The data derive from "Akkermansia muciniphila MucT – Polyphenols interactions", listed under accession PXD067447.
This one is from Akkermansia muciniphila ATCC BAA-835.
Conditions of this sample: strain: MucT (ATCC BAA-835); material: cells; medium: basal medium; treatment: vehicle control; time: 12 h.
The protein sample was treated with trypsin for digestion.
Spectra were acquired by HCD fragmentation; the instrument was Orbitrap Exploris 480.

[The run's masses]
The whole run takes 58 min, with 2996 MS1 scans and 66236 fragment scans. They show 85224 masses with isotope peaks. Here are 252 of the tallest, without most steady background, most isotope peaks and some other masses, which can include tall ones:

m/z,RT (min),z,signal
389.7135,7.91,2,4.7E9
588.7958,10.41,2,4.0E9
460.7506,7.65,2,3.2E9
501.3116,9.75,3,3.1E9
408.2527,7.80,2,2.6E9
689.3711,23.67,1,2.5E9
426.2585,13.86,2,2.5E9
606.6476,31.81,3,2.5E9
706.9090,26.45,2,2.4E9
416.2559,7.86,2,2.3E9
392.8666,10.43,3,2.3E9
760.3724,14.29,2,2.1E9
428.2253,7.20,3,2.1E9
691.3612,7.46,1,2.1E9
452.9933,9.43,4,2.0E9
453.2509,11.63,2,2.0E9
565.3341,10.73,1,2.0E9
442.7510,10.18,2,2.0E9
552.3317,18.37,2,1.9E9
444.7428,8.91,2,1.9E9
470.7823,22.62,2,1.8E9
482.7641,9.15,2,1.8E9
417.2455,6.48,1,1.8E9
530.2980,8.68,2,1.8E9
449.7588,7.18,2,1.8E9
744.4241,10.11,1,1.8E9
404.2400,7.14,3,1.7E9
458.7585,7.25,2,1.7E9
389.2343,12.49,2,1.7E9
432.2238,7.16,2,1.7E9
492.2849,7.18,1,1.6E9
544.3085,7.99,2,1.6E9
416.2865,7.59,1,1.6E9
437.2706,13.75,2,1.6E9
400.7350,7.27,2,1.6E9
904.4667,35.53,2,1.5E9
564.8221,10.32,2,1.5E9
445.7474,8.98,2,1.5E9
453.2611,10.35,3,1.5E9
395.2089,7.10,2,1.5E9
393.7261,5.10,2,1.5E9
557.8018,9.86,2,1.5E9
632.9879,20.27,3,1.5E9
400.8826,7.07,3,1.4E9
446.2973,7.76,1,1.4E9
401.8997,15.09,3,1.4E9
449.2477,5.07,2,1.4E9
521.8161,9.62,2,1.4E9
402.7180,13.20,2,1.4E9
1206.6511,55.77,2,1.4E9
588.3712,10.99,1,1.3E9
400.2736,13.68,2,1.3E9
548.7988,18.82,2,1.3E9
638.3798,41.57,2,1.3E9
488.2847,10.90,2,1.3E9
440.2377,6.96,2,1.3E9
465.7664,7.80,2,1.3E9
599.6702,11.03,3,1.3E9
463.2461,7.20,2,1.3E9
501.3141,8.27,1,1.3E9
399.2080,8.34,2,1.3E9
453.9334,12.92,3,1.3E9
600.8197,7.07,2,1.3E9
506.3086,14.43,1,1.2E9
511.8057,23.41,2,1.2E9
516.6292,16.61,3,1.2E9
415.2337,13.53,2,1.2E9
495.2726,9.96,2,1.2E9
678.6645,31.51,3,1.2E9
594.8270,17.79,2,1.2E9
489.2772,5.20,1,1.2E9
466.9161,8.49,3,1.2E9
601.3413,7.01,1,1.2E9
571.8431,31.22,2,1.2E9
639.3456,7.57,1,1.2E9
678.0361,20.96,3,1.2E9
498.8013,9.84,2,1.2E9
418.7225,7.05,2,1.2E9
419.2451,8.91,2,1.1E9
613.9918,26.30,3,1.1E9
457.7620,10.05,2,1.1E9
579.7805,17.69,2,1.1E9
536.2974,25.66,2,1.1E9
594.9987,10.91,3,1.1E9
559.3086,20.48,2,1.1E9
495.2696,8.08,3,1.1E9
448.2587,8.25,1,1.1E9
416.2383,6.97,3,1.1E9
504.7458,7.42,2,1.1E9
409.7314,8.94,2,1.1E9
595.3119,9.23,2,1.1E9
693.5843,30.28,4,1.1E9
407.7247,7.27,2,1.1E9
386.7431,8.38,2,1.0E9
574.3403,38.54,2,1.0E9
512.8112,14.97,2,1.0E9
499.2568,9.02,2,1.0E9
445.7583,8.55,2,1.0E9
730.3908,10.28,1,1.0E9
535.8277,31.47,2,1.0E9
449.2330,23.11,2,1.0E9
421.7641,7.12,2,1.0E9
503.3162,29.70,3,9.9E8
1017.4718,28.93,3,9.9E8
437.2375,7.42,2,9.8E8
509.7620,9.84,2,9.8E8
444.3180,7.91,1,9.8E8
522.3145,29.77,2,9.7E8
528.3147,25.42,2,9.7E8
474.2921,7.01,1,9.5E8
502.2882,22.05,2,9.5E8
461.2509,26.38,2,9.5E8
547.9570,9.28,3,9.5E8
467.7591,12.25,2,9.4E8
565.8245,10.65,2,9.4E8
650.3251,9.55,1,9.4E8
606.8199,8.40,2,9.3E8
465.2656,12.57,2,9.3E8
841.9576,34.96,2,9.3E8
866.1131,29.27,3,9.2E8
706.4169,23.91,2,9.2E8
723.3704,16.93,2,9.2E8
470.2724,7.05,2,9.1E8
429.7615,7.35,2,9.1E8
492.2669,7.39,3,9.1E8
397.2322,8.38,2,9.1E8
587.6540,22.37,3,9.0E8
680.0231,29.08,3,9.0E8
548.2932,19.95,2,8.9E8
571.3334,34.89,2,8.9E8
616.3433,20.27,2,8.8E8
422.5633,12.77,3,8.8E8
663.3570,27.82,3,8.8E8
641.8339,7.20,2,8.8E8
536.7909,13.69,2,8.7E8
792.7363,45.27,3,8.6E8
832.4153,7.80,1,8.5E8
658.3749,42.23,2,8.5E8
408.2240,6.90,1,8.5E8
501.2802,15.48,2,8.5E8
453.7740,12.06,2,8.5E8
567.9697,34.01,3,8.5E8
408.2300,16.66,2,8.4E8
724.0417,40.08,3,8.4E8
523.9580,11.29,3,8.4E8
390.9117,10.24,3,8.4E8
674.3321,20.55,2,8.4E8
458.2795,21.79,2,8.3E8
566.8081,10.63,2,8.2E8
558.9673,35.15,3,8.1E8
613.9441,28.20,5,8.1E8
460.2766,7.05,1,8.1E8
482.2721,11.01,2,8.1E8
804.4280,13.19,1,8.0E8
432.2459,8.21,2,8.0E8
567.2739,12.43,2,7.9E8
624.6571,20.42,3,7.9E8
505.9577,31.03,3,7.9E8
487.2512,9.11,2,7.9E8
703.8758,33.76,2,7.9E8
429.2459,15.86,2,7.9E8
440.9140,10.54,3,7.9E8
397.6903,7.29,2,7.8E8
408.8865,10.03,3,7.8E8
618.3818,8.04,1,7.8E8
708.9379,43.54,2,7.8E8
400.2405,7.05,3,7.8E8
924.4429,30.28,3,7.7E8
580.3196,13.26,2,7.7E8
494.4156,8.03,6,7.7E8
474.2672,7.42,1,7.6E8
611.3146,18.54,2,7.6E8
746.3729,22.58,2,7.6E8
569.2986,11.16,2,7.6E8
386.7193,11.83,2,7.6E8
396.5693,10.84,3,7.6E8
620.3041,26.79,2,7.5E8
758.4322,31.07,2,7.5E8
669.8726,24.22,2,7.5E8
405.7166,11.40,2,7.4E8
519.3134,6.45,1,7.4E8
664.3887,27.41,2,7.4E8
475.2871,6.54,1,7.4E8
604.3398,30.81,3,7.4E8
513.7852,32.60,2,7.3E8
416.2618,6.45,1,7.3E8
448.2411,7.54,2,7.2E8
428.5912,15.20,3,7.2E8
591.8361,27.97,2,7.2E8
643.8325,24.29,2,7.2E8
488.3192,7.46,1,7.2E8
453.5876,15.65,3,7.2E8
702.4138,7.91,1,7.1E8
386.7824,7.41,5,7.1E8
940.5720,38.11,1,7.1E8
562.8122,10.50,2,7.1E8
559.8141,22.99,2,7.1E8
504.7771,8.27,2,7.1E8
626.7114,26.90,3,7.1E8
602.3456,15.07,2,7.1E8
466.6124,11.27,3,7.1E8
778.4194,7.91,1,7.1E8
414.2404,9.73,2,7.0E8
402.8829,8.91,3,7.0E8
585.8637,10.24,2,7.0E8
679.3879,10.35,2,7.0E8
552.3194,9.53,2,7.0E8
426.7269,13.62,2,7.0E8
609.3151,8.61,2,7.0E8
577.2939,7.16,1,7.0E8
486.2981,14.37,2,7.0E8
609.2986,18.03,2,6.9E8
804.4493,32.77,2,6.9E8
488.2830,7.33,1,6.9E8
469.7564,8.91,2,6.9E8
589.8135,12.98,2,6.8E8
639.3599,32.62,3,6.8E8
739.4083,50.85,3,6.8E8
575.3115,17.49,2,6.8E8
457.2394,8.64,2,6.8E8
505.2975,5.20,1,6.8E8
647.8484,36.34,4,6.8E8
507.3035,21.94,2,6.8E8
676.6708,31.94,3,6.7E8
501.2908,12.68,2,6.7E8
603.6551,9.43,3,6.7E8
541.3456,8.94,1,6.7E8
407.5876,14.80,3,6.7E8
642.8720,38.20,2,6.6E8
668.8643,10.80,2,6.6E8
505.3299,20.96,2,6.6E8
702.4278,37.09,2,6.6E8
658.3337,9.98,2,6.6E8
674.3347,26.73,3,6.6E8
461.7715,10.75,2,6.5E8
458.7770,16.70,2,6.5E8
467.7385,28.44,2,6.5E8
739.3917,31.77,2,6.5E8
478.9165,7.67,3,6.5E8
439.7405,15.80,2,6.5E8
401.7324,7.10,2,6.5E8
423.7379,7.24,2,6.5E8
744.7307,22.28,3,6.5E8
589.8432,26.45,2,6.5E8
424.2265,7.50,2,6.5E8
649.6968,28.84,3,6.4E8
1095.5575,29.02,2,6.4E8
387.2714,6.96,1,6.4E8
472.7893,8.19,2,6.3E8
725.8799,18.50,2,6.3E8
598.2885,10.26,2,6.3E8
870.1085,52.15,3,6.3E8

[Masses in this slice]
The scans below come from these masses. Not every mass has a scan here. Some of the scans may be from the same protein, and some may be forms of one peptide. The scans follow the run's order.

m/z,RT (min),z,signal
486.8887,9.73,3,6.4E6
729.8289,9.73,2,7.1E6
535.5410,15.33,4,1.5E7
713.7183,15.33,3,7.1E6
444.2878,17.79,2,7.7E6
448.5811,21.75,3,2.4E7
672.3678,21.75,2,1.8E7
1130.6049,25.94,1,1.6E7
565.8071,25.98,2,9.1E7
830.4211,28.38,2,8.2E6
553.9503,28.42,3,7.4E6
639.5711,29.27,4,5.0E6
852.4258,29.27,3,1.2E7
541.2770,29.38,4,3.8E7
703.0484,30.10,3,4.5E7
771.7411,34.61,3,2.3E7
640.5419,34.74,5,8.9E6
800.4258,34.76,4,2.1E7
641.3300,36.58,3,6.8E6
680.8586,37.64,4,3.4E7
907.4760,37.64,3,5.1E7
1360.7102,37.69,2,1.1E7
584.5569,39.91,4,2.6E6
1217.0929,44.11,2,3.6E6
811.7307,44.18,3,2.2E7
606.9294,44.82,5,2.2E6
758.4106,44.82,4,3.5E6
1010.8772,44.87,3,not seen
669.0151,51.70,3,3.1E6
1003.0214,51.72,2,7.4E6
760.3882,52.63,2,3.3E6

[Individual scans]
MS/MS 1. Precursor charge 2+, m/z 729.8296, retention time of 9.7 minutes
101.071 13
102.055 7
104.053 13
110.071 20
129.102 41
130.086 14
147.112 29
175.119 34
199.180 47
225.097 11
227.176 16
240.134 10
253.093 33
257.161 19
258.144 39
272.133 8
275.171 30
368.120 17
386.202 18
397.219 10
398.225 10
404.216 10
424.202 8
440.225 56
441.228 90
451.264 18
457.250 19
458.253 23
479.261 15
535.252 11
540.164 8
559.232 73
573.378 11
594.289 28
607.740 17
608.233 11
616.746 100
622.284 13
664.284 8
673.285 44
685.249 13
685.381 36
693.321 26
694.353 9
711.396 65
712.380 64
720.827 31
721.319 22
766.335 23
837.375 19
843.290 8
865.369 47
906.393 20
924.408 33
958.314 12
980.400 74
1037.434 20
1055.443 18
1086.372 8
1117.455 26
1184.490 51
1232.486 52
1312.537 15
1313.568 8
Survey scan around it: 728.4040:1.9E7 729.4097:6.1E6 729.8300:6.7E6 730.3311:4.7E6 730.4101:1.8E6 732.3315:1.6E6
Top candidate: IIDHDGDASMEQK
Reliability: 99%
Peak labels: 147.112: y1, 275.171: y2, 404.216: y3, 535.252: y4, 622.284: y5, 693.321: y6, 865.369: y8, 980.400: y9, 1117.455: y10, 559.232: y10 2+, 1232.486: y11, 616.746: y11 2+, 673.285: y12 2+, 227.176: b2, 479.261: b4, 594.289: b5, 766.335: b7, 837.375: b8, 924.408: b9, 1055.443: b10, 1184.490: b11, 1312.537: b12, 129.102: y1-H2O, 130.086: y1-NH3, 257.161: y2-H2O, 258.144: y2-NH3, 386.202: y3-H2O, 607.740: y11-H2O 2+, 608.233: y11-NH3 2+, 664.284: y12-H2O 2+, 906.393: b9-H2O, 1037.434: b10-H2O, 199.180: a2, 451.264: a4, 720.827: p-H2O 2+, 721.319: p-NH3 2+, 225.097: internal DH-CO, 253.093: internal DH, 368.120: internal DHD, 101.071: imm Q, 102.055: imm E, 104.053: imm M, 110.071: imm H

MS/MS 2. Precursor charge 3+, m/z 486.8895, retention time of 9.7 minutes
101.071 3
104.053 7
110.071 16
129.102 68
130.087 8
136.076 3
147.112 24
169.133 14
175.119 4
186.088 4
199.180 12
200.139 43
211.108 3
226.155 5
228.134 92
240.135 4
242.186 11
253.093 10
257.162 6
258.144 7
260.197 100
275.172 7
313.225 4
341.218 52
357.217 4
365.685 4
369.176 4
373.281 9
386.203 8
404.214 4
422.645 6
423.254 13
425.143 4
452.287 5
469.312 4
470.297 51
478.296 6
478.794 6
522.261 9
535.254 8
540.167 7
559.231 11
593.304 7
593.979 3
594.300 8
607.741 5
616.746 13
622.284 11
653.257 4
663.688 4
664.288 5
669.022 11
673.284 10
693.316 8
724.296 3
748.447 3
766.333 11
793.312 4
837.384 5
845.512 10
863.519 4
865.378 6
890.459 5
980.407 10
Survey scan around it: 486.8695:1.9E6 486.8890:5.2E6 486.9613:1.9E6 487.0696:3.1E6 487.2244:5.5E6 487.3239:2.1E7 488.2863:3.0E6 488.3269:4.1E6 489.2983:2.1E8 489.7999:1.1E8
Same neutral mass as scan 1, in a different charge state and at about the same time. The peaks in common include scan 1's y4, y5, y6, y8, y9, y10 2+, y11 2+ and y12 2+.
Top candidate: IIDHDGDASMEQK
Reliability: 99%
Peak labels: 147.112: y1, 275.172: y2, 404.214: y3, 535.254: y4, 622.284: y5, 693.316: y6, 865.378: y8, 980.407: y9, 559.231: y10 2+, 616.746: y11 2+, 673.284: y12 2+, 240.135: b4 2+, 766.333: b7, 837.384: b8, 129.102: y1-H2O, 130.087: y1-NH3, 257.162: y2-H2O, 258.144: y2-NH3, 386.203: y3-H2O, 607.741: y11-H2O 2+, 664.288: y12-H2O 2+, 199.180: a2, 425.143: internal DHDG, 101.071: imm Q, 104.053: imm M, 110.071: imm H

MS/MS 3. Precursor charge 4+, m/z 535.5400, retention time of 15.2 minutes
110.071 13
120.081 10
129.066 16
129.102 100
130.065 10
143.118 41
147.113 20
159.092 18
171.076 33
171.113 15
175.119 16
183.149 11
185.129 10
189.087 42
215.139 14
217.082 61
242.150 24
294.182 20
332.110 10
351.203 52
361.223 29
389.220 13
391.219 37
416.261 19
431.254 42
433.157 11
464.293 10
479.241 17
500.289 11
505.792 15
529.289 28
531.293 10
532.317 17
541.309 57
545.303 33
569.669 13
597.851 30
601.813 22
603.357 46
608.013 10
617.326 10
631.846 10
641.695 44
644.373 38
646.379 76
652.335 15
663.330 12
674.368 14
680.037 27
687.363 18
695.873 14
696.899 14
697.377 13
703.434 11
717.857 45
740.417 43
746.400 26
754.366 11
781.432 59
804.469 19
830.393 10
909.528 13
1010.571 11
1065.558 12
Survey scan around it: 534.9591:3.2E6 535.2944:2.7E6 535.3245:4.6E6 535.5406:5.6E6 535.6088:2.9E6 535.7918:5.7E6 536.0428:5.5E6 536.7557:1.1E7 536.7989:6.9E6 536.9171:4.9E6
Top candidate: TDTDVKSTPLATKHVELGAR
Reliability: 99%
Peak labels: 175.119: y1, 416.261: y4, 545.303: y5, 644.373: y6, 781.432: y7, 391.219: y7 2+, 909.528: y8, 1010.571: y9, 505.792: y9 2+, 541.309: y10 2+, 597.851: y11 2+, 646.379: y12 2+, 431.254: y12 3+, 696.899: y13 2+, 740.417: y14 2+, 804.469: y15 2+, 569.669: y16 3+, 608.013: y17 3+, 641.695: y18 3+, 680.037: y19 3+, 217.082: b2, 433.157: b4, 830.393: b8-H2O, 189.087: a2, 129.066: internal GA, 143.118: internal LG-CO, 171.113: internal LG, 185.129: internal LA, 242.150: internal LGA, 332.110: internal DTD, 110.071: imm H

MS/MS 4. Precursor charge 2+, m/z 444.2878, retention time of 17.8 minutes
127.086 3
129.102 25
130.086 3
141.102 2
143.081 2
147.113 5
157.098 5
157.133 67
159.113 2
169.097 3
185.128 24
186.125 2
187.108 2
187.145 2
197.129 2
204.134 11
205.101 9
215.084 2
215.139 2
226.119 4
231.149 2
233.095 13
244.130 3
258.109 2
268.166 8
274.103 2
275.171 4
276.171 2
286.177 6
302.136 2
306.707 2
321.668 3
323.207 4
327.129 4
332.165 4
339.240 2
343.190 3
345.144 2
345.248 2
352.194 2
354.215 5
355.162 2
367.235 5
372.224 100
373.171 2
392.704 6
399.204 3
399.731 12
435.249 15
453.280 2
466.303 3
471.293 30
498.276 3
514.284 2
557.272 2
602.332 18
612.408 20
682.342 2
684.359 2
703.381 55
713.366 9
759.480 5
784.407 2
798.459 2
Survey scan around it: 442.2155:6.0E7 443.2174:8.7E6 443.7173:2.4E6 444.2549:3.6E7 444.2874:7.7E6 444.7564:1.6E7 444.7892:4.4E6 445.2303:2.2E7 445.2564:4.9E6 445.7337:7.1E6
Top candidate: KFPAVVVK
Reliability: 90%
Peak labels: 147.113: y1, 345.248: y3, 612.408: y6, 306.707: y6 2+, 759.480: y7, 276.171: b2, 129.102: y1-H2O, 130.086: y1-NH3
Probable co-eluting peptide: ALTMVPAGK/2 at m/z 444.26, with 185.128: b2, 204.134: y2, 275.171: y3, 286.177: b3, 372.224: y4, 471.293: y5, 602.332: y6, 703.381: y7

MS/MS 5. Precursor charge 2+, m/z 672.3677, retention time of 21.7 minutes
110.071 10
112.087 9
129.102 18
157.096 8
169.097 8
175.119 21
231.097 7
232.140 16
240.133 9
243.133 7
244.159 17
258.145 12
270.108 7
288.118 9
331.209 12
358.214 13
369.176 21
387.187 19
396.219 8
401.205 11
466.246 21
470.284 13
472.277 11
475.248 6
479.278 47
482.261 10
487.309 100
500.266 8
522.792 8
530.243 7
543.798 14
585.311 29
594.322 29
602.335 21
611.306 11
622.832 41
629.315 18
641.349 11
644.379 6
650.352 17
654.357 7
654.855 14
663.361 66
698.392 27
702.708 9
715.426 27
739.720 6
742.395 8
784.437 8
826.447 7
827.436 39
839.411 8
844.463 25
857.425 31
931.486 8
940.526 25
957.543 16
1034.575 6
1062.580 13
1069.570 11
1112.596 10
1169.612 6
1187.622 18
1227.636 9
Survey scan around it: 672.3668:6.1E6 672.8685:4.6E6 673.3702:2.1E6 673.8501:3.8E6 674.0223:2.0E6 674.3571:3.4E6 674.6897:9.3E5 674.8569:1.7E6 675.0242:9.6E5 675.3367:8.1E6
Top candidate: VGTELEIDVRGR
Reliability: 99%
Peak labels: 175.119: y1, 232.140: y2, 487.309: y4, 602.335: y5, 715.426: y6, 358.214: y6 2+, 844.463: y7, 957.543: y8, 479.278: y8 2+, 543.798: y9 2+, 594.322: y10 2+, 622.832: y11 2+, 157.096: b2, 258.145: b3, 387.187: b4, 500.266: b5, 629.315: b6, 742.395: b7, 857.425: b8, 1112.596: b10, 1169.612: b11, 585.311: b11 2+, 470.284: y4-NH3, 698.392: y6-NH3, 826.447: y7-H2O, 827.436: y7-NH3, 940.526: y8-NH3, 1069.570: y9-NH3, 1227.636: y11-NH3, 240.133: b3-H2O, 369.176: b4-H2O, 482.261: b5-H2O, 611.306: b6-H2O, 839.411: b8-H2O, 129.102: a2, 472.277: a5, 663.361: p-H2O 2+, 231.097: internal TE, 243.133: internal EL, 270.108: internal GTE-H2O, 288.118: internal GTE, 401.205: internal GTEL, 112.087: imm R-NH3

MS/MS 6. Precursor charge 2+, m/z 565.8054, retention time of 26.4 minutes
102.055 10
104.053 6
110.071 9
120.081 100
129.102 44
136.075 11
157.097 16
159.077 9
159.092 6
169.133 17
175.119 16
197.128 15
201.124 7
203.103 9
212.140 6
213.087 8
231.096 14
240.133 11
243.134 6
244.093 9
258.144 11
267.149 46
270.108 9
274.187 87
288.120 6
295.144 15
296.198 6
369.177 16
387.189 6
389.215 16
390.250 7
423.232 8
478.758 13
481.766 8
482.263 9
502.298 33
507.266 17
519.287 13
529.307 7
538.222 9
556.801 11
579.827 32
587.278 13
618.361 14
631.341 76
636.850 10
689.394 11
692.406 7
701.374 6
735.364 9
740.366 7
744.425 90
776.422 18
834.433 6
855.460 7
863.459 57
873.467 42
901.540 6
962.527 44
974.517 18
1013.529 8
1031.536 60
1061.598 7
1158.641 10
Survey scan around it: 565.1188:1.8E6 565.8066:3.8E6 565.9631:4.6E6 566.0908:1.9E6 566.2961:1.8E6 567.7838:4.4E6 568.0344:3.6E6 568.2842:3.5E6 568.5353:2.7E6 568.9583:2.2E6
Against scan 5, this peptide measures about 213.12 Da lighter. Recurring here: scan 5's b2, b3, b4 and y1. Moved by the same mass: scan 5's y4 to 274.187 (y2 here), y5 to 389.215 (y3 here), y6 to 502.298 (y4 here), y7 to 631.341 (y5 here), y8 to 744.425 (y6 here).
Top candidate: VGTELEIDVR
Reliability: 99%
Peak labels: 175.119: y1, 274.187: y2, 389.215: y3, 502.298: y4, 631.341: y5, 744.425: y6, 873.467: y7, 974.517: y8, 1031.536: y9, 157.097: b2, 258.144: b3, 387.189: b4, 855.460: y7-H2O, 478.758: y8-H2O 2+, 1013.529: y9-H2O, 507.266: y9-H2O 2+, 240.133: b3-H2O, 369.177: b4-H2O, 482.263: b5-H2O, 129.102: a2, 556.801: p-H2O 2+, 159.077: internal GT, 203.103: internal TE-CO, 213.087: internal TE-H2O, 231.096: internal TE, 243.134: internal EL, 270.108: internal GTE-H2O, 288.120: internal GTE, 102.055: imm E
Probable co-eluting peptide: FFENPVVSSAVESRK/3 at m/z 565.96, with 295.144: b2, 519.287: y4, 618.361: y5, 689.394: y6, 776.422: y7, 863.459: y8, 962.527: y9, 1061.598: y10, 1158.641: y11

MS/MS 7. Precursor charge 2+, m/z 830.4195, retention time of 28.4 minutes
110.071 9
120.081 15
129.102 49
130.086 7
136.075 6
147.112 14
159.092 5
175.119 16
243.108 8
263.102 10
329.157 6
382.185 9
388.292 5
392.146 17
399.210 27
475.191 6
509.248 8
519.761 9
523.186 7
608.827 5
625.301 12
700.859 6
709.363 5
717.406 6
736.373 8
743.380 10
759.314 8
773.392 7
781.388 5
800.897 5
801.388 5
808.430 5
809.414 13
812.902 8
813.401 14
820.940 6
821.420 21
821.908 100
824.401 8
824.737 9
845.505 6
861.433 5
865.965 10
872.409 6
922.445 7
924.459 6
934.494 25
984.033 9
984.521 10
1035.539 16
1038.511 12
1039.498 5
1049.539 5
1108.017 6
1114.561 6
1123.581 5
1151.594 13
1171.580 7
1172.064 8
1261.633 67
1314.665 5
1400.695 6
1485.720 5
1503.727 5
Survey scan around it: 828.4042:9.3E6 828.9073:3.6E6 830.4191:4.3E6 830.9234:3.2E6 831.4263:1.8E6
Top candidate: NQRPELWNIYNGR
Reliability: 99%
Peak labels: 175.119: y1, 509.248: y4, 736.373: y6, 922.445: y7, 1035.539: y8, 1261.633: y10, 709.363: y11 2+, 773.392: y12 2+, 243.108: b2, 399.210: b3, 625.301: b5, 924.459: b7, 1038.511: b8, 519.761: b8 2+, 1151.594: b9, 1314.665: b10, 1485.720: b12, 329.157: y3-NH3, 1400.695: y11-NH3, 700.859: y11-NH3 2+, 382.185: b3-NH3, 821.420: p-H2O 2+, 821.908: p-NH3 2+, 136.075: imm Y, 159.092: imm W

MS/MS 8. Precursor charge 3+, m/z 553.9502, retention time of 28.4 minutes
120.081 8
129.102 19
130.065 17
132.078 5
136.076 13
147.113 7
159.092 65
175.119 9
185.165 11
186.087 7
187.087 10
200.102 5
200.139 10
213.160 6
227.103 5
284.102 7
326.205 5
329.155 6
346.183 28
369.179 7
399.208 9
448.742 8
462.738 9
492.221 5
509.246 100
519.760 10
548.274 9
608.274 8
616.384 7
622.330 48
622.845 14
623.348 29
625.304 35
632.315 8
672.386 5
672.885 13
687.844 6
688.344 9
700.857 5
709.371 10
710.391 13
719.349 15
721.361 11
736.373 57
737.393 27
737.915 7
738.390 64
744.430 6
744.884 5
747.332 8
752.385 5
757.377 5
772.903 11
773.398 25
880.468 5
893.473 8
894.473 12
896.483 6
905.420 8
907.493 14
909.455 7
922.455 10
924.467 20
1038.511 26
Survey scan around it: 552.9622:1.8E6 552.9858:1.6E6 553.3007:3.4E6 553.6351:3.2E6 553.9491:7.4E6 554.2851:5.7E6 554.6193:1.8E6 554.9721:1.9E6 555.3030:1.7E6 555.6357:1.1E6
Same neutral mass as scan 7, at another charge and at about the same time. The peaks in common include that scan's b8, b8 2+, y1, y4, y6, y7, y11 2+ and y12 2+.
Top candidate: NQRPELWNIYNGR
Reliability: 99%
Peak labels: 175.119: y1, 346.183: y3, 509.246: y4, 622.330: y5, 736.373: y6, 922.455: y7, 709.371: y11 2+, 773.398: y12 2+, 399.208: b3, 625.304: b5, 738.390: b6, 924.467: b7, 462.738: b7 2+, 1038.511: b8, 519.760: b8 2+, 329.155: y3-NH3, 492.221: y4-NH3, 719.349: y6-NH3, 905.420: y7-NH3, 700.857: y11-NH3 2+, 608.274: b5-NH3, 721.361: b6-NH3, 710.391: a6, 548.274: p-NH3 3+, 227.103: internal PE, 136.076: imm Y, 159.092: imm W

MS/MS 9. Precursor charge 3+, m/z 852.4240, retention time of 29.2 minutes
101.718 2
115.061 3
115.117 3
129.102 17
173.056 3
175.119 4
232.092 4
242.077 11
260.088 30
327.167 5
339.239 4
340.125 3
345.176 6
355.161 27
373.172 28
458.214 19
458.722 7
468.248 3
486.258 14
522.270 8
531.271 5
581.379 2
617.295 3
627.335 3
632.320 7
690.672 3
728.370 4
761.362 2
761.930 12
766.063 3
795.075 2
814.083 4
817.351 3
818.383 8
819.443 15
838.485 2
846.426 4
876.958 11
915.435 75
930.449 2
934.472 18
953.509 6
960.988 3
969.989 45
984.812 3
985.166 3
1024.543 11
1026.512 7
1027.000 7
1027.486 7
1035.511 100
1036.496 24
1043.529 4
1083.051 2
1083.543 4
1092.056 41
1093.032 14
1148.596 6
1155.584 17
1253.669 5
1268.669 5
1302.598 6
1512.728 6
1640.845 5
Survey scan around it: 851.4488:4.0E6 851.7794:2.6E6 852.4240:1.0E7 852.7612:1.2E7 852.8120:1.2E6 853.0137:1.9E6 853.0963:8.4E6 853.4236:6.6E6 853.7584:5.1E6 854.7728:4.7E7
Top candidate: DGSLIMADDDRLPLKPGETPQMR
Reliability: 99%
Peak labels: 175.119: y1, 531.271: y4, 632.320: y5, 761.362: y6, 818.383: y7, 915.435: y8, 1043.529: y9, 522.270: y9 2+, 1253.669: y11, 627.335: y11 2+, 761.930: y13 2+, 819.443: y14 2+, 876.958: y15 2+, 934.472: y16 2+, 969.989: y17 2+, 1035.511: y18 2+, 1092.056: y19 2+, 1148.596: y20 2+, 766.063: y20 3+, 795.075: y21 3+, 814.083: y22 3+, 173.056: b2, 260.088: b3, 373.172: b4, 486.258: b5, 617.295: b6, 1302.598: b12, 1512.728: b14, 1640.845: b15, 1026.512: y9-NH3, 960.988: y17-H2O 2+, 1027.000: y18-NH3 2+, 1083.051: y19-H2O 2+, 1083.543: y19-NH3 2+, 242.077: b3-H2O, 355.161: b4-H2O, 468.248: b5-H2O, 232.092: a3, 345.176: a4, 846.426: p-H2O 3+, 327.167: internal TPQ, 339.239: internal PLK

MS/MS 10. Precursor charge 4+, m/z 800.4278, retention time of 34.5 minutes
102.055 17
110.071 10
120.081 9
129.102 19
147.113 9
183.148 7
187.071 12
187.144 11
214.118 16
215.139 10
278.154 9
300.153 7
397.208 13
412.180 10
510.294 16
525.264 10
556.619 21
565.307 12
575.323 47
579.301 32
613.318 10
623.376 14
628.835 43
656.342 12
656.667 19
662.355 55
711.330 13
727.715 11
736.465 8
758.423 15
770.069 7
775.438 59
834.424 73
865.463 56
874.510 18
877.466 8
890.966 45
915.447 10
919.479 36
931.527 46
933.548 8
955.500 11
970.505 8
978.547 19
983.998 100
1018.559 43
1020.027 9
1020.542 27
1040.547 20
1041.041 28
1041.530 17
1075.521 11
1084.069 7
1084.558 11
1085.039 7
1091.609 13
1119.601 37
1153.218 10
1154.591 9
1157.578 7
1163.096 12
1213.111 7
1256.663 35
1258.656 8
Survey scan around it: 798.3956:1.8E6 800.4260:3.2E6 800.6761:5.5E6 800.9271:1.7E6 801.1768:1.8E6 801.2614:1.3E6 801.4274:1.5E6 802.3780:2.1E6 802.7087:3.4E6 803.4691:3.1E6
Top candidate: GAPPRAHYAVHVPGGEAIGELTSGVLSPSLMK
Reliability: 99%
Peak labels: 147.113: y1, 278.154: y2, 575.323: y5, 662.355: y6, 775.438: y7, 874.510: y8, 931.527: y9, 1018.559: y10, 1119.601: y11, 1020.542: b10, 579.301: b11 2+, 1256.663: b12, 628.835: b12 2+, 834.424: b17 2+, 556.619: b17 3+, 890.966: b18 2+, 919.479: b19 2+, 613.318: b19 3+, 983.998: b20 2+, 656.342: b20 3+, 1040.547: b21 2+, 727.715: b22 3+, 1163.096: b24 2+, 129.102: y1-H2O, 1154.591: b24-NH3 2+, 187.071: internal GE, 187.144: internal LT-CO, 215.139: internal LT, 300.153: internal IGE, 412.180: internal PGGEA, 525.264: internal PGGEAI, 102.055: imm E, 110.071: imm H, 1041.041: b21 2+ M+1

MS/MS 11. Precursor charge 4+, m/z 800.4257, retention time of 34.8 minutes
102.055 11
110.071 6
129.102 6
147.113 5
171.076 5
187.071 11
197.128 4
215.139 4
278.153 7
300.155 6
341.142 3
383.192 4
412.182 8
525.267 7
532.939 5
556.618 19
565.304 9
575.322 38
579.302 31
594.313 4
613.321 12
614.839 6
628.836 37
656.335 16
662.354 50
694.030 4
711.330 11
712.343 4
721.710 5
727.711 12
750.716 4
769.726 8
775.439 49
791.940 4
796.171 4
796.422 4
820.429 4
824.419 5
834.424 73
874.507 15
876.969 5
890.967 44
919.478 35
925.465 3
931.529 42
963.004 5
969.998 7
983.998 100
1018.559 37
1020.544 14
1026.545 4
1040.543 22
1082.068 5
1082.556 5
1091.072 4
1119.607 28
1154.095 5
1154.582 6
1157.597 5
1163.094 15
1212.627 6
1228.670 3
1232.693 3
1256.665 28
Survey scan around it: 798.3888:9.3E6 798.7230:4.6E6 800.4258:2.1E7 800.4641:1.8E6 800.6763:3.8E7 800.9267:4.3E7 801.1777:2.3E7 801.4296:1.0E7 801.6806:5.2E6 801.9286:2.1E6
The same precursor as scan 10 and at about the same time. The peaks in common include scan 10's y2, y5, y6, y7, y8, y9, y10 and y11.
Top candidate: GAPPRAHYAVHVPGGEAIGELTSGVLSPSLMK
Reliability: 99%
Peak labels: 147.113: y1, 278.153: y2, 575.322: y5, 662.354: y6, 775.439: y7, 874.507: y8, 931.529: y9, 1018.559: y10, 1119.607: y11, 1232.693: y12, 1020.544: b10, 1157.597: b11, 579.302: b11 2+, 1256.665: b12, 628.836: b12 2+, 532.939: b16 3+, 834.424: b17 2+, 556.618: b17 3+, 890.967: b18 2+, 594.313: b18 3+, 919.478: b19 2+, 613.321: b19 3+, 983.998: b20 2+, 656.335: b20 3+, 1040.543: b21 2+, 694.030: b21 3+, 1091.072: b22 2+, 727.711: b22 3+, 1163.094: b24 2+, 1212.627: b25 2+, 129.102: y1-H2O, 963.004: y20-H2O 2+, 1082.068: b22-H2O 2+, 1082.556: b22-NH3 2+, 1154.095: b24-H2O 2+, 1154.582: b24-NH3 2+, 1228.670: a12, 796.171: p-NH3 4+, 187.071: internal GE, 197.128: internal VP, 215.139: internal LT, 300.155: internal IGE, 412.182: internal PGGEA, 525.267: internal PGGEAI, 102.055: imm E, 110.071: imm H, 796.422: p-NH3 4+ M+1

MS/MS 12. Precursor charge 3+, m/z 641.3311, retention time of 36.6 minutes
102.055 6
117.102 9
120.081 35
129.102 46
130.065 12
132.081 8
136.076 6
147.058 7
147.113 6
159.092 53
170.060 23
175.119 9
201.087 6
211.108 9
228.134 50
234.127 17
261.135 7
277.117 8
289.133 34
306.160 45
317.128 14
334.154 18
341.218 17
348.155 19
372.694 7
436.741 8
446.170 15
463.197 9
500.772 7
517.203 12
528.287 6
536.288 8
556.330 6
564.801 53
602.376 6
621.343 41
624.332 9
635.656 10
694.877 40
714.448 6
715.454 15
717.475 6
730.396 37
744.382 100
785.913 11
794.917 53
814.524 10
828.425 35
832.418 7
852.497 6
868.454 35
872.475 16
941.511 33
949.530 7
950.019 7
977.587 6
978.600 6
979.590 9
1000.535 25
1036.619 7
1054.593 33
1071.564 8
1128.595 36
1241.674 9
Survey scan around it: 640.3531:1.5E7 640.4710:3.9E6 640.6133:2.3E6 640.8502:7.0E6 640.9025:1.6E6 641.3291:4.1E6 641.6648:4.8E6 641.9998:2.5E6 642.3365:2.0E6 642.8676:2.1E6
Top candidate: WFEAFLGAGAKPC[Propionamide]GLGAR
Reliability: 70%
Peak labels: 175.119: y1, 744.382: y7, 372.694: y7 2+, 872.475: y8, 436.741: y8 2+, 1000.535: y10, 500.772: y10 2+, 1071.564: y11, 536.288: y11 2+, 1128.595: y12, 564.801: y12 2+, 1241.674: y13, 621.343: y13 2+, 694.877: y14 2+, 730.396: y15 2+, 794.917: y16 2+, 868.454: y17 2+, 334.154: b2, 463.197: b3, 785.913: y16-H2O 2+, 306.160: a2, 635.656: p-NH3 3+, 201.087: internal EA, 228.134: internal GLG, 277.117: internal FE, 348.155: internal FEA, 102.055: imm E, 120.081: imm F, 159.092: imm W

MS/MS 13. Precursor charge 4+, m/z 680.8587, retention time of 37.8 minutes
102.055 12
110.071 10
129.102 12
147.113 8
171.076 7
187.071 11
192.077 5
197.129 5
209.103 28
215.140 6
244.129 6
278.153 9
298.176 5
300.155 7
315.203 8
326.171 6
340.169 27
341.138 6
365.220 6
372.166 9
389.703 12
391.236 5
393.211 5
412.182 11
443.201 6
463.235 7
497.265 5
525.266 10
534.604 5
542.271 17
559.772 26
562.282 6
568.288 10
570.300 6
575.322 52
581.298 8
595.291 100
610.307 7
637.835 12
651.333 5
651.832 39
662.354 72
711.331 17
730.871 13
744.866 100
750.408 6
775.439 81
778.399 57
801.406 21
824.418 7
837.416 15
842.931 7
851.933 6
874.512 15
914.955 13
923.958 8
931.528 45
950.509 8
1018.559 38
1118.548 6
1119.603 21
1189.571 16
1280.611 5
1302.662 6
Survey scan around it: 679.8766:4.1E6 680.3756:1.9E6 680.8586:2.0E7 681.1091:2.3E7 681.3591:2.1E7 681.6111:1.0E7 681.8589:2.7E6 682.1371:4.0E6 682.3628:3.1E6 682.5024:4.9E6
Against scan 11, the neutral mass is about 478.27 Da lighter. Shared peaks include that scan's y2, y5, y6, y7, y8, y9, y10 and y11. Moved by the same mass, divided by the ion's charge: that scan's b10 to 542.271 (b5 here), b11 2+ to 340.169 (b6 2+ here), b12 to 778.399 (b7 here), b12 2+ to 389.703 (b7 2+ here), b17 2+ to 595.291 (b12 2+ here).
Top candidate: AHYAVHVPGGEAIGELTSGVLSPSLMK
Reliability: 99%
Peak labels: 147.113: y1, 278.153: y2, 391.236: y3, 575.322: y5, 662.354: y6, 775.439: y7, 874.512: y8, 931.528: y9, 1018.559: y10, 1119.603: y11, 209.103: b2, 372.166: b3, 443.201: b4, 542.271: b5, 340.169: b6 2+, 778.399: b7, 389.703: b7 2+, 559.772: b11 2+, 1189.571: b12, 595.291: b12 2+, 1302.662: b13, 651.832: b13 2+, 744.866: b15 2+, 801.406: b16 2+, 534.604: b16 3+, 851.933: b17 2+, 568.288: b17 3+, 923.958: b19 2+, 129.102: y1-H2O, 842.931: b17-H2O 2+, 914.955: b19-H2O 2+, 750.408: a7, 187.071: internal GE, 197.129: internal VP, 215.140: internal LT, 244.129: internal SGV, 298.176: internal LSP, 300.155: internal IGE, 412.182: internal PGGEA, 525.266: internal PGGEAI, 102.055: imm E, 110.071: imm H

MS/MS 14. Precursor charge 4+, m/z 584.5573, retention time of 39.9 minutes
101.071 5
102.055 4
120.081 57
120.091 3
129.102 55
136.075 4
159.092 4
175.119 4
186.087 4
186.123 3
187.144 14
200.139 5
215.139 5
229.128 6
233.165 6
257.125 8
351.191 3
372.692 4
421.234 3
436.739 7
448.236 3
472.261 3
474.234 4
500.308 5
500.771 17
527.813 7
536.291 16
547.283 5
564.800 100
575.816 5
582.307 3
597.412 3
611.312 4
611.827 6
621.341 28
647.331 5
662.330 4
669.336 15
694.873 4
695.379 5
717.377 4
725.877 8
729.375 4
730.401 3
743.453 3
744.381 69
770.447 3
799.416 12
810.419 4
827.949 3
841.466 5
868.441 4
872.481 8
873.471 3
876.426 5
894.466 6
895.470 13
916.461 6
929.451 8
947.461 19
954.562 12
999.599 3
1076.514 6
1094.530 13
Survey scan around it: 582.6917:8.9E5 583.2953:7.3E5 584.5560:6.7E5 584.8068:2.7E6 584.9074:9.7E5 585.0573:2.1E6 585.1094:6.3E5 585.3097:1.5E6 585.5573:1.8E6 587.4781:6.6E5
Top candidate: EGVKWFEAFLGAGAKPC[Propionamide]GLGAR
Reliability: 70%
Peak labels: 175.119: y1, 647.331: y6, 744.381: y7, 372.692: y7 2+, 872.481: y8, 436.739: y8 2+, 472.261: y9 2+, 500.771: y10 2+, 536.291: y11 2+, 564.800: y12 2+, 621.341: y13 2+, 694.873: y14 2+, 730.401: y15 2+, 868.441: y17 2+, 876.426: b7, 947.461: b8, 474.234: b8 2+, 1094.530: b9, 229.128: y2-NH3, 582.307: b5-H2O, 729.375: b6-H2O, 929.451: b8-H2O, 1076.514: b9-H2O, 102.055: a1, 186.087: internal GAG, 200.139: internal AK, 257.125: internal GAGA, 120.081: imm F, 159.092: imm W, 695.379: y14 2+ M+1

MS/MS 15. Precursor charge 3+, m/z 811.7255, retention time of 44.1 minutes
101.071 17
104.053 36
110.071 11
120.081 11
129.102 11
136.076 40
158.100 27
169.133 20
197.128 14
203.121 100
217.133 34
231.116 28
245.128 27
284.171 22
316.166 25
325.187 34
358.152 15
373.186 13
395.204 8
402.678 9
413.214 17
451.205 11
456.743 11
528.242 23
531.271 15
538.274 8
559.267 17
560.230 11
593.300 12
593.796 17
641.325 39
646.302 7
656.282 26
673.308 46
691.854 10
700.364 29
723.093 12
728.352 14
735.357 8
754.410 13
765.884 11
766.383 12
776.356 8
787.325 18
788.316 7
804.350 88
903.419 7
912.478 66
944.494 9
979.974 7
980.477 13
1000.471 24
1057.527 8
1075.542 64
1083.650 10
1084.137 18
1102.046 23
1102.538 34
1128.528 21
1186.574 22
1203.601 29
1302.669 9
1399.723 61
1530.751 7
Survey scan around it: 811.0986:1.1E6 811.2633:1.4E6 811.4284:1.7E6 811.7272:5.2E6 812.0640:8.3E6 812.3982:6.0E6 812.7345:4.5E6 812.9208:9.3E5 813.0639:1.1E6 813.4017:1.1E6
Top candidate: MVPFAGWNMPVQYTGILDEHK
Reliability: 90%
Peak labels: 284.171: y2, 413.214: y3, 528.242: y4, 641.325: y5, 754.410: y6, 912.478: y8, 456.743: y8 2+, 1075.542: y9, 538.274: y9 2+, 1203.601: y10, 1302.669: y11, 1399.723: y12, 700.364: y12 2+, 1530.751: y13, 765.884: y13 2+, 979.974: y17 2+, 1102.046: y19 2+, 231.116: b2, 903.419: b8, 129.102: y1-H2O, 395.204: y3-H2O, 1057.527: y9-H2O, 1186.574: y10-NH3, 593.300: y10-H2O 2+, 593.796: y10-NH3 2+, 691.854: y12-NH3 2+, 203.121: a2, 169.133: internal VP-CO, 197.128: internal VP, 217.133: internal PF-CO, 245.128: internal PF, 316.166: internal PFA, 325.187: internal PVQ, 358.152: internal GWN, 373.186: internal PFAG, 559.267: internal PFAGW, 673.308: internal PFAGWN, 101.071: imm Q, 104.053: imm M, 110.071: imm H, 120.081: imm F, 136.076: imm Y, 766.383: y13 2+ M+1, 980.477: y17 2+ M+1, 1102.538: y19 2+ M+1

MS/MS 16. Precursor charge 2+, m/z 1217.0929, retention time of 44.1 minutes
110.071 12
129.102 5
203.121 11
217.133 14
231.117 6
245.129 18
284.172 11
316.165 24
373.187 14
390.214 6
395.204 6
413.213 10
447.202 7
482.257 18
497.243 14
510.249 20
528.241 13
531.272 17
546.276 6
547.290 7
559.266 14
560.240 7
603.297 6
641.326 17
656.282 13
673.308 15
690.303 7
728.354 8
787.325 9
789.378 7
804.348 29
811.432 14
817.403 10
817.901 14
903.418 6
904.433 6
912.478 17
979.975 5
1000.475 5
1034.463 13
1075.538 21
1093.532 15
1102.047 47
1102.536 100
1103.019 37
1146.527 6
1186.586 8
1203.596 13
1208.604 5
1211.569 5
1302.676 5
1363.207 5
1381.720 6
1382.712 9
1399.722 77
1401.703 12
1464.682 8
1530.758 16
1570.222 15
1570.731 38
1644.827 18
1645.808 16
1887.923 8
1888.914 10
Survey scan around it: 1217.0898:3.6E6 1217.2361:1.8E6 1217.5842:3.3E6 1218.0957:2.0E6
The same neutral mass as scan 15, at another charge and at about the same time. Recurring here: that scan's y8, y9, y10, y11, y12, y13, y17 2+ and y19 2+.
Top candidate: MVPFAGWNMPVQYTGILDEHK
Reliability: 99%
Peak labels: 284.172: y2, 413.213: y3, 528.241: y4, 641.326: y5, 811.432: y7, 912.478: y8, 1075.538: y9, 1203.596: y10, 1302.676: y11, 1399.722: y12, 1530.758: y13, 1644.827: y14, 1887.923: y16, 979.975: y17 2+, 1102.047: y19 2+, 231.117: b2, 546.276: b5, 603.297: b6, 789.378: b7, 903.418: b8, 1034.463: b9, 129.102: y1-H2O, 395.204: y3-H2O, 1186.586: y10-NH3, 1381.720: y12-H2O, 1382.712: y12-NH3, 1093.532: y19-NH3 2+, 1888.914: b17-NH3, 203.121: a2, 217.133: internal PF-CO, 245.129: internal PF, 316.165: internal PFA, 373.187: internal PFAG, 559.266: internal PFAGW, 673.308: internal PFAGWN, 110.071: imm H

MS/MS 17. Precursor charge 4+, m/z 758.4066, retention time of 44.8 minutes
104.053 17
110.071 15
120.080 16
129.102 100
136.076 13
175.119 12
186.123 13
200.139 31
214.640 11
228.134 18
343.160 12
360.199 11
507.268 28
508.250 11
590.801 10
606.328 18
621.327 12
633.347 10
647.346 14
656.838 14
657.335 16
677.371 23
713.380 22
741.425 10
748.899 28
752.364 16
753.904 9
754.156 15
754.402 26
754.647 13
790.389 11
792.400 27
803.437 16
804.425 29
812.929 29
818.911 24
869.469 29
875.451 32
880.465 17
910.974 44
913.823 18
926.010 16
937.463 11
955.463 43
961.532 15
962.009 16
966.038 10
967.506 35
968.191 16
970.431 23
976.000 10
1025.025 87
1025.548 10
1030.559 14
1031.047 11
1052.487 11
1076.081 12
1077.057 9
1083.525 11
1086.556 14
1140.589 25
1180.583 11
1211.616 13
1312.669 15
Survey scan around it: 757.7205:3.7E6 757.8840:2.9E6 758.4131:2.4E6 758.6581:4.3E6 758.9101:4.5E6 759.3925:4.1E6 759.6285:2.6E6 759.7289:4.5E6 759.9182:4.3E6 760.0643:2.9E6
Top candidate: KYTDIMKTQALIQALTAGKYDAVFGGAR
Reliability: 99%
Peak labels: 175.119: y1, 360.199: y4, 507.268: y5, 606.328: y6, 677.371: y7, 792.400: y8, 955.463: y9, 1140.589: y11, 1211.616: y12, 1312.669: y13, 656.838: y13 2+, 713.380: y14 2+, 748.899: y15 2+, 812.929: y16 2+, 869.469: y17 2+, 926.010: y18 2+, 961.532: y19 2+, 1025.548: y20 2+, 1076.081: y21 2+, 913.823: y26 3+, 968.191: y27 3+, 621.327: b5, 752.364: b6, 880.465: b7, 1180.583: b10, 590.801: b10 2+, 647.346: b11 2+, 803.437: b14 2+, 937.463: y9-H2O, 804.425: y16-NH3 2+, 753.904: p-H2O 4+, 754.156: p-NH3 4+, 186.123: internal GK, 104.053: imm M, 120.080: imm F, 136.076: imm Y, 657.335: y13 2+ M+1, 754.402: p-NH3 4+ M+1, 754.647: p-NH3 4+ M+2

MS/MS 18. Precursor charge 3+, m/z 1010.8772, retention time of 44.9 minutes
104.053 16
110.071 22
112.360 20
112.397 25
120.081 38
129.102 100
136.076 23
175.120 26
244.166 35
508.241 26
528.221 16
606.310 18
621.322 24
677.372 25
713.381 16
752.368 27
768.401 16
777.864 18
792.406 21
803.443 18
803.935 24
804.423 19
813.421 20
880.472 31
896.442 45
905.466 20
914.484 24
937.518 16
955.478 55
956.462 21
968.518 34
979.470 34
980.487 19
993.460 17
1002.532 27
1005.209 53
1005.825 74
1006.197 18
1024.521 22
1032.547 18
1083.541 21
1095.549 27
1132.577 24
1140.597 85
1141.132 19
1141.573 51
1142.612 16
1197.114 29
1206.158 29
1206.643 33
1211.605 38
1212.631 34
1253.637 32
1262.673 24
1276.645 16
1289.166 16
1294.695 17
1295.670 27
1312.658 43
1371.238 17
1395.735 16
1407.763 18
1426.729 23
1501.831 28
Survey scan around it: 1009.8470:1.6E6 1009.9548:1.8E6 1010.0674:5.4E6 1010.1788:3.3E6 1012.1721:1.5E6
The same neutral mass as scan 17, at another charge and at about the same time. Shared peaks include that scan's y1, y7, y8, y9, y11, y12, y13 and y14 2+.
Top candidate: KYTDIMKTQALIQALTAGKYDAVFGGAR
Reliability: 99%
Peak labels: 175.120: y1, 677.372: y7, 792.406: y8, 955.478: y9, 1083.541: y10, 1140.597: y11, 1211.605: y12, 606.310: y12 2+, 1312.658: y13, 713.381: y14 2+, 508.241: b4, 621.322: b5, 752.368: b6, 880.472: b7, 803.443: b14 2+, 1262.673: b23 2+, 1407.763: y14-H2O, 803.935: y16-H2O 2+, 804.423: y16-NH3 2+, 1197.114: y23-NH3 2+, 1276.645: b11-NH3, 937.518: b17-NH3 2+, 1005.209: p-NH3 3+, 104.053: imm M, 120.081: imm F, 136.076: imm Y

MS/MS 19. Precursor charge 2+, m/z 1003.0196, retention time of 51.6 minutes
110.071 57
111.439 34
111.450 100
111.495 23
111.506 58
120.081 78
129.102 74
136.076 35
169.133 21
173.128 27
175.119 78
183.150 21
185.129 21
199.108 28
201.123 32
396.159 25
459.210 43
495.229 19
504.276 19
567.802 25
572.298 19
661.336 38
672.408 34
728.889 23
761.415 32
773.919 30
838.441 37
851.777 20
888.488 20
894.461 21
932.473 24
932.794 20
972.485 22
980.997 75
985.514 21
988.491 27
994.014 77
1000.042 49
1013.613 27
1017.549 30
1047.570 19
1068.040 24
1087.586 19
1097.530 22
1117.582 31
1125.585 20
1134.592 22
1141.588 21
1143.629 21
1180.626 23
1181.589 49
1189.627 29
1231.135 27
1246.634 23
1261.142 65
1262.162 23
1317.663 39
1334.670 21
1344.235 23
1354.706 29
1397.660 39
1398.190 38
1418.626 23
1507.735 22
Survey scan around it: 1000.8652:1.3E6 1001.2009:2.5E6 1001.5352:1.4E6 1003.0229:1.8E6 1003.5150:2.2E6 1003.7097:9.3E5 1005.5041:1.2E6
Top candidate: TVEEIVAEMLETRLSER
Reliability: 99%
Peak labels: 175.119: y1, 504.276: y4, 761.415: y6, 1134.592: y9, 567.802: y9 2+, 1334.670: y11, 773.919: y13 2+, 838.441: y14 2+, 201.123: b2, 459.210: b4, 572.298: b5, 1117.582: y9-NH3, 1246.634: y10-NH3, 1317.663: y11-NH3, 894.461: y15-NH3 2+, 173.128: a2, 994.014: p-H2O 2+

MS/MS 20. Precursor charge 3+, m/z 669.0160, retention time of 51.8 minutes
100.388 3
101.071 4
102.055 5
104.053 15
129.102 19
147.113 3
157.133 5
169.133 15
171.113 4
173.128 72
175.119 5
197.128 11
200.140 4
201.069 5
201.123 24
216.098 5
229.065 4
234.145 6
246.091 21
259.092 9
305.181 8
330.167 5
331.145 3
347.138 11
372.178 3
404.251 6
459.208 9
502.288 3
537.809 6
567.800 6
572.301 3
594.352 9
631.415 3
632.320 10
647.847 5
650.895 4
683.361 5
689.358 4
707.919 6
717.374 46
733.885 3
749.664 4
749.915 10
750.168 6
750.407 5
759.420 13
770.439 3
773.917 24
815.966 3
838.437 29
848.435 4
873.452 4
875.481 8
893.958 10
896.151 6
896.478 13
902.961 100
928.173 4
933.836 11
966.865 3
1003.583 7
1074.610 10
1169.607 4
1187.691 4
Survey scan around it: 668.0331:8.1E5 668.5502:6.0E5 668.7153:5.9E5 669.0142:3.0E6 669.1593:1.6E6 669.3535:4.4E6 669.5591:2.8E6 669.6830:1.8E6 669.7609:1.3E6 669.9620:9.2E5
Same neutral mass as scan 19, at another charge and at about the same time. Recurring here: that scan's b2, b4, y1, y9 2+, y13 2+ and y14 2+.
Top candidate: TVEEIVAEMLETRLSER
Reliability: 99%
Peak labels: 175.119: y1, 567.800: y9 2+, 632.320: y10 2+, 717.374: y12 2+, 773.917: y13 2+, 838.437: y14 2+, 902.961: y15 2+, 201.123: b2, 330.167: b3, 459.208: b4, 873.452: y7-NH3, 893.958: y15-H2O 2+, 173.128: a2, 171.113: internal VA, 259.092: internal EE, 372.178: internal EEI, 102.055: imm E, 104.053: imm M
Probable co-eluting peptide: MNTPVLNDNLRAATEALCNLLAKEDKVVASK/5 at m/z 669.16, with 147.113: y1, 234.145: y2, 246.091: b2, 305.181: y3, 347.138: b3, 404.251: y4, 631.415: y6, 875.481: y8, 1003.583: y9, 1074.610: y10

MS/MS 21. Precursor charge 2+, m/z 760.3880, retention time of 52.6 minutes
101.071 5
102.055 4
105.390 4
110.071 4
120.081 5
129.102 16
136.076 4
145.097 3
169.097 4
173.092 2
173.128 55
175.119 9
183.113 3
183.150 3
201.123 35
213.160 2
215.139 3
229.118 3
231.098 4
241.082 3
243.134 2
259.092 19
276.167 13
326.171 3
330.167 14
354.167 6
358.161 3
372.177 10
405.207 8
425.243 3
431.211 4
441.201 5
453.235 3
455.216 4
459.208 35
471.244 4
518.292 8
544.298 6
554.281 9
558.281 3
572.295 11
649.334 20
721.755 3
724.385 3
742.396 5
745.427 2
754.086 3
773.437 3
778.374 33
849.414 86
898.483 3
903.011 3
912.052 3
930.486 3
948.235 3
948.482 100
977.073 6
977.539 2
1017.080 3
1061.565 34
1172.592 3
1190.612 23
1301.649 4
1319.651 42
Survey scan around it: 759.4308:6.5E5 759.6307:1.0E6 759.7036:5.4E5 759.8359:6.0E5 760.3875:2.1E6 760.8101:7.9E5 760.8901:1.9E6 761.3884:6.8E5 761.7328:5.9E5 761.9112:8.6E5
Compared with scan 19, this peptide measures about 485.26 Da lighter. Recurring here: scan 19's b2, b4, b5 and y1. Shifted by that mass: that scan's y9 to 649.334 (y5 here), y11 to 849.414 (y7 here).
Top candidate: TVEEIVAEMLETR
Reliability: 99%
Peak labels: 175.119: y1, 276.167: y2, 405.207: y3, 518.292: y4, 649.334: y5, 778.374: y6, 849.414: y7, 948.482: y8, 1061.565: y9, 1190.612: y10, 1319.651: y11, 201.123: b2, 330.167: b3, 459.208: b4, 572.295: b5, 742.396: b7, 1172.592: y10-H2O, 1301.649: y11-H2O, 183.113: b2-H2O, 441.201: b4-H2O, 554.281: b5-H2O, 724.385: b7-H2O, 173.128: a2, 431.211: a4, 544.298: a5, 213.160: internal IV, 215.139: internal EI-CO, 229.118: internal VE, 231.098: internal ET, 241.082: internal EE-H2O, 243.134: internal EI, 259.092: internal EE, 354.167: internal EEI-H2O, 358.161: internal VEE, 372.177: internal EEI, 471.244: internal VEEI, 102.055: imm E

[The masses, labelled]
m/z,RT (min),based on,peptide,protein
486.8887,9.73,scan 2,IIDHDGDASMEQK,cysD
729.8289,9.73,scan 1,IIDHDGDASMEQK,cysD
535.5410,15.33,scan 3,TDTDVKSTPLATKHVELGAR,gcvT
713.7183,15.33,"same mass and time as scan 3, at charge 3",TDTDVKSTPLATKHVELGAR,gcvT
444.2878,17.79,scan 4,KFPAVVVK,gcvT
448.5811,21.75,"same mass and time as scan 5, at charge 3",VGTELEIDVRGR,gcvT
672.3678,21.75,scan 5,VGTELEIDVRGR,gcvT
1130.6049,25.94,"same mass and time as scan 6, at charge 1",VGTELEIDVR,gcvT
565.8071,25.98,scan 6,VGTELEIDVR,gcvT
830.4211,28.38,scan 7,NQRPELWNIYNGR,cysD
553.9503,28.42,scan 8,NQRPELWNIYNGR,cysD
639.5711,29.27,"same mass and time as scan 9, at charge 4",DGSLIMADDDRLPLKPGETPQMR,cysD
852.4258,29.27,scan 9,DGSLIMADDDRLPLKPGETPQMR,cysD
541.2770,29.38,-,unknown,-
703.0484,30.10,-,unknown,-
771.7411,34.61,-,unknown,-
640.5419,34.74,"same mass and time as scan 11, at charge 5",GAPPRAHYAVHVPGGEAIGELTSGVLSPSLMK,gcvT
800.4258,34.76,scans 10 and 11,GAPPRAHYAVHVPGGEAIGELTSGVLSPSLMK,gcvT
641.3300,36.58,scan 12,WFEAFLGAGAKPC[Propionamide]GLGAR (uncertain),"gcvT, if the peptide is right"
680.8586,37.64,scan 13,AHYAVHVPGGEAIGELTSGVLSPSLMK,gcvT
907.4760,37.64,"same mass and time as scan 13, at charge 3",AHYAVHVPGGEAIGELTSGVLSPSLMK,gcvT
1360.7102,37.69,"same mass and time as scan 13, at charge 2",AHYAVHVPGGEAIGELTSGVLSPSLMK,gcvT
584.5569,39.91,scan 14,EGVKWFEAFLGAGAKPC[Propionamide]GLGAR (uncertain),"gcvT, if the peptide is right"
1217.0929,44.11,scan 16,MVPFAGWNMPVQYTGILDEHK,gcvT
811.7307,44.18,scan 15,MVPFAGWNMPVQYTGILDEHK,gcvT
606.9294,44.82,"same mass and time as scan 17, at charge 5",KYTDIMKTQALIQALTAGKYDAVFGGAR,cysD
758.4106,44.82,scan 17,KYTDIMKTQALIQALTAGKYDAVFGGAR,cysD
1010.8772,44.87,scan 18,KYTDIMKTQALIQALTAGKYDAVFGGAR,cysD
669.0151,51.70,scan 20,TVEEIVAEMLETRLSER,cysD
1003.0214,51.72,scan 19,TVEEIVAEMLETRLSER,cysD
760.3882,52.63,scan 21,TVEEIVAEMLETR,cysD

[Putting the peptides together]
- Scans 1, 2, 7, 8, 9, 17, 18, 19, 20 and 21: 6 peptides of Sulfate adenylyltransferase subunit 2 (cysD, B2URN8). These scans cover residues 110-137, 163-175, 221-243, 265-281 and 285-297 of its 303 residues.
- Scans 3, 4, 5, 6, 10, 11, 13, 15 and 16: 7 peptides of Aminomethyltransferase (gcvT, B2UNH2). These scans cover residues 2-42, 290-321 and 335-354 of its 361 residues. Scans 12 and 14 may belong here too.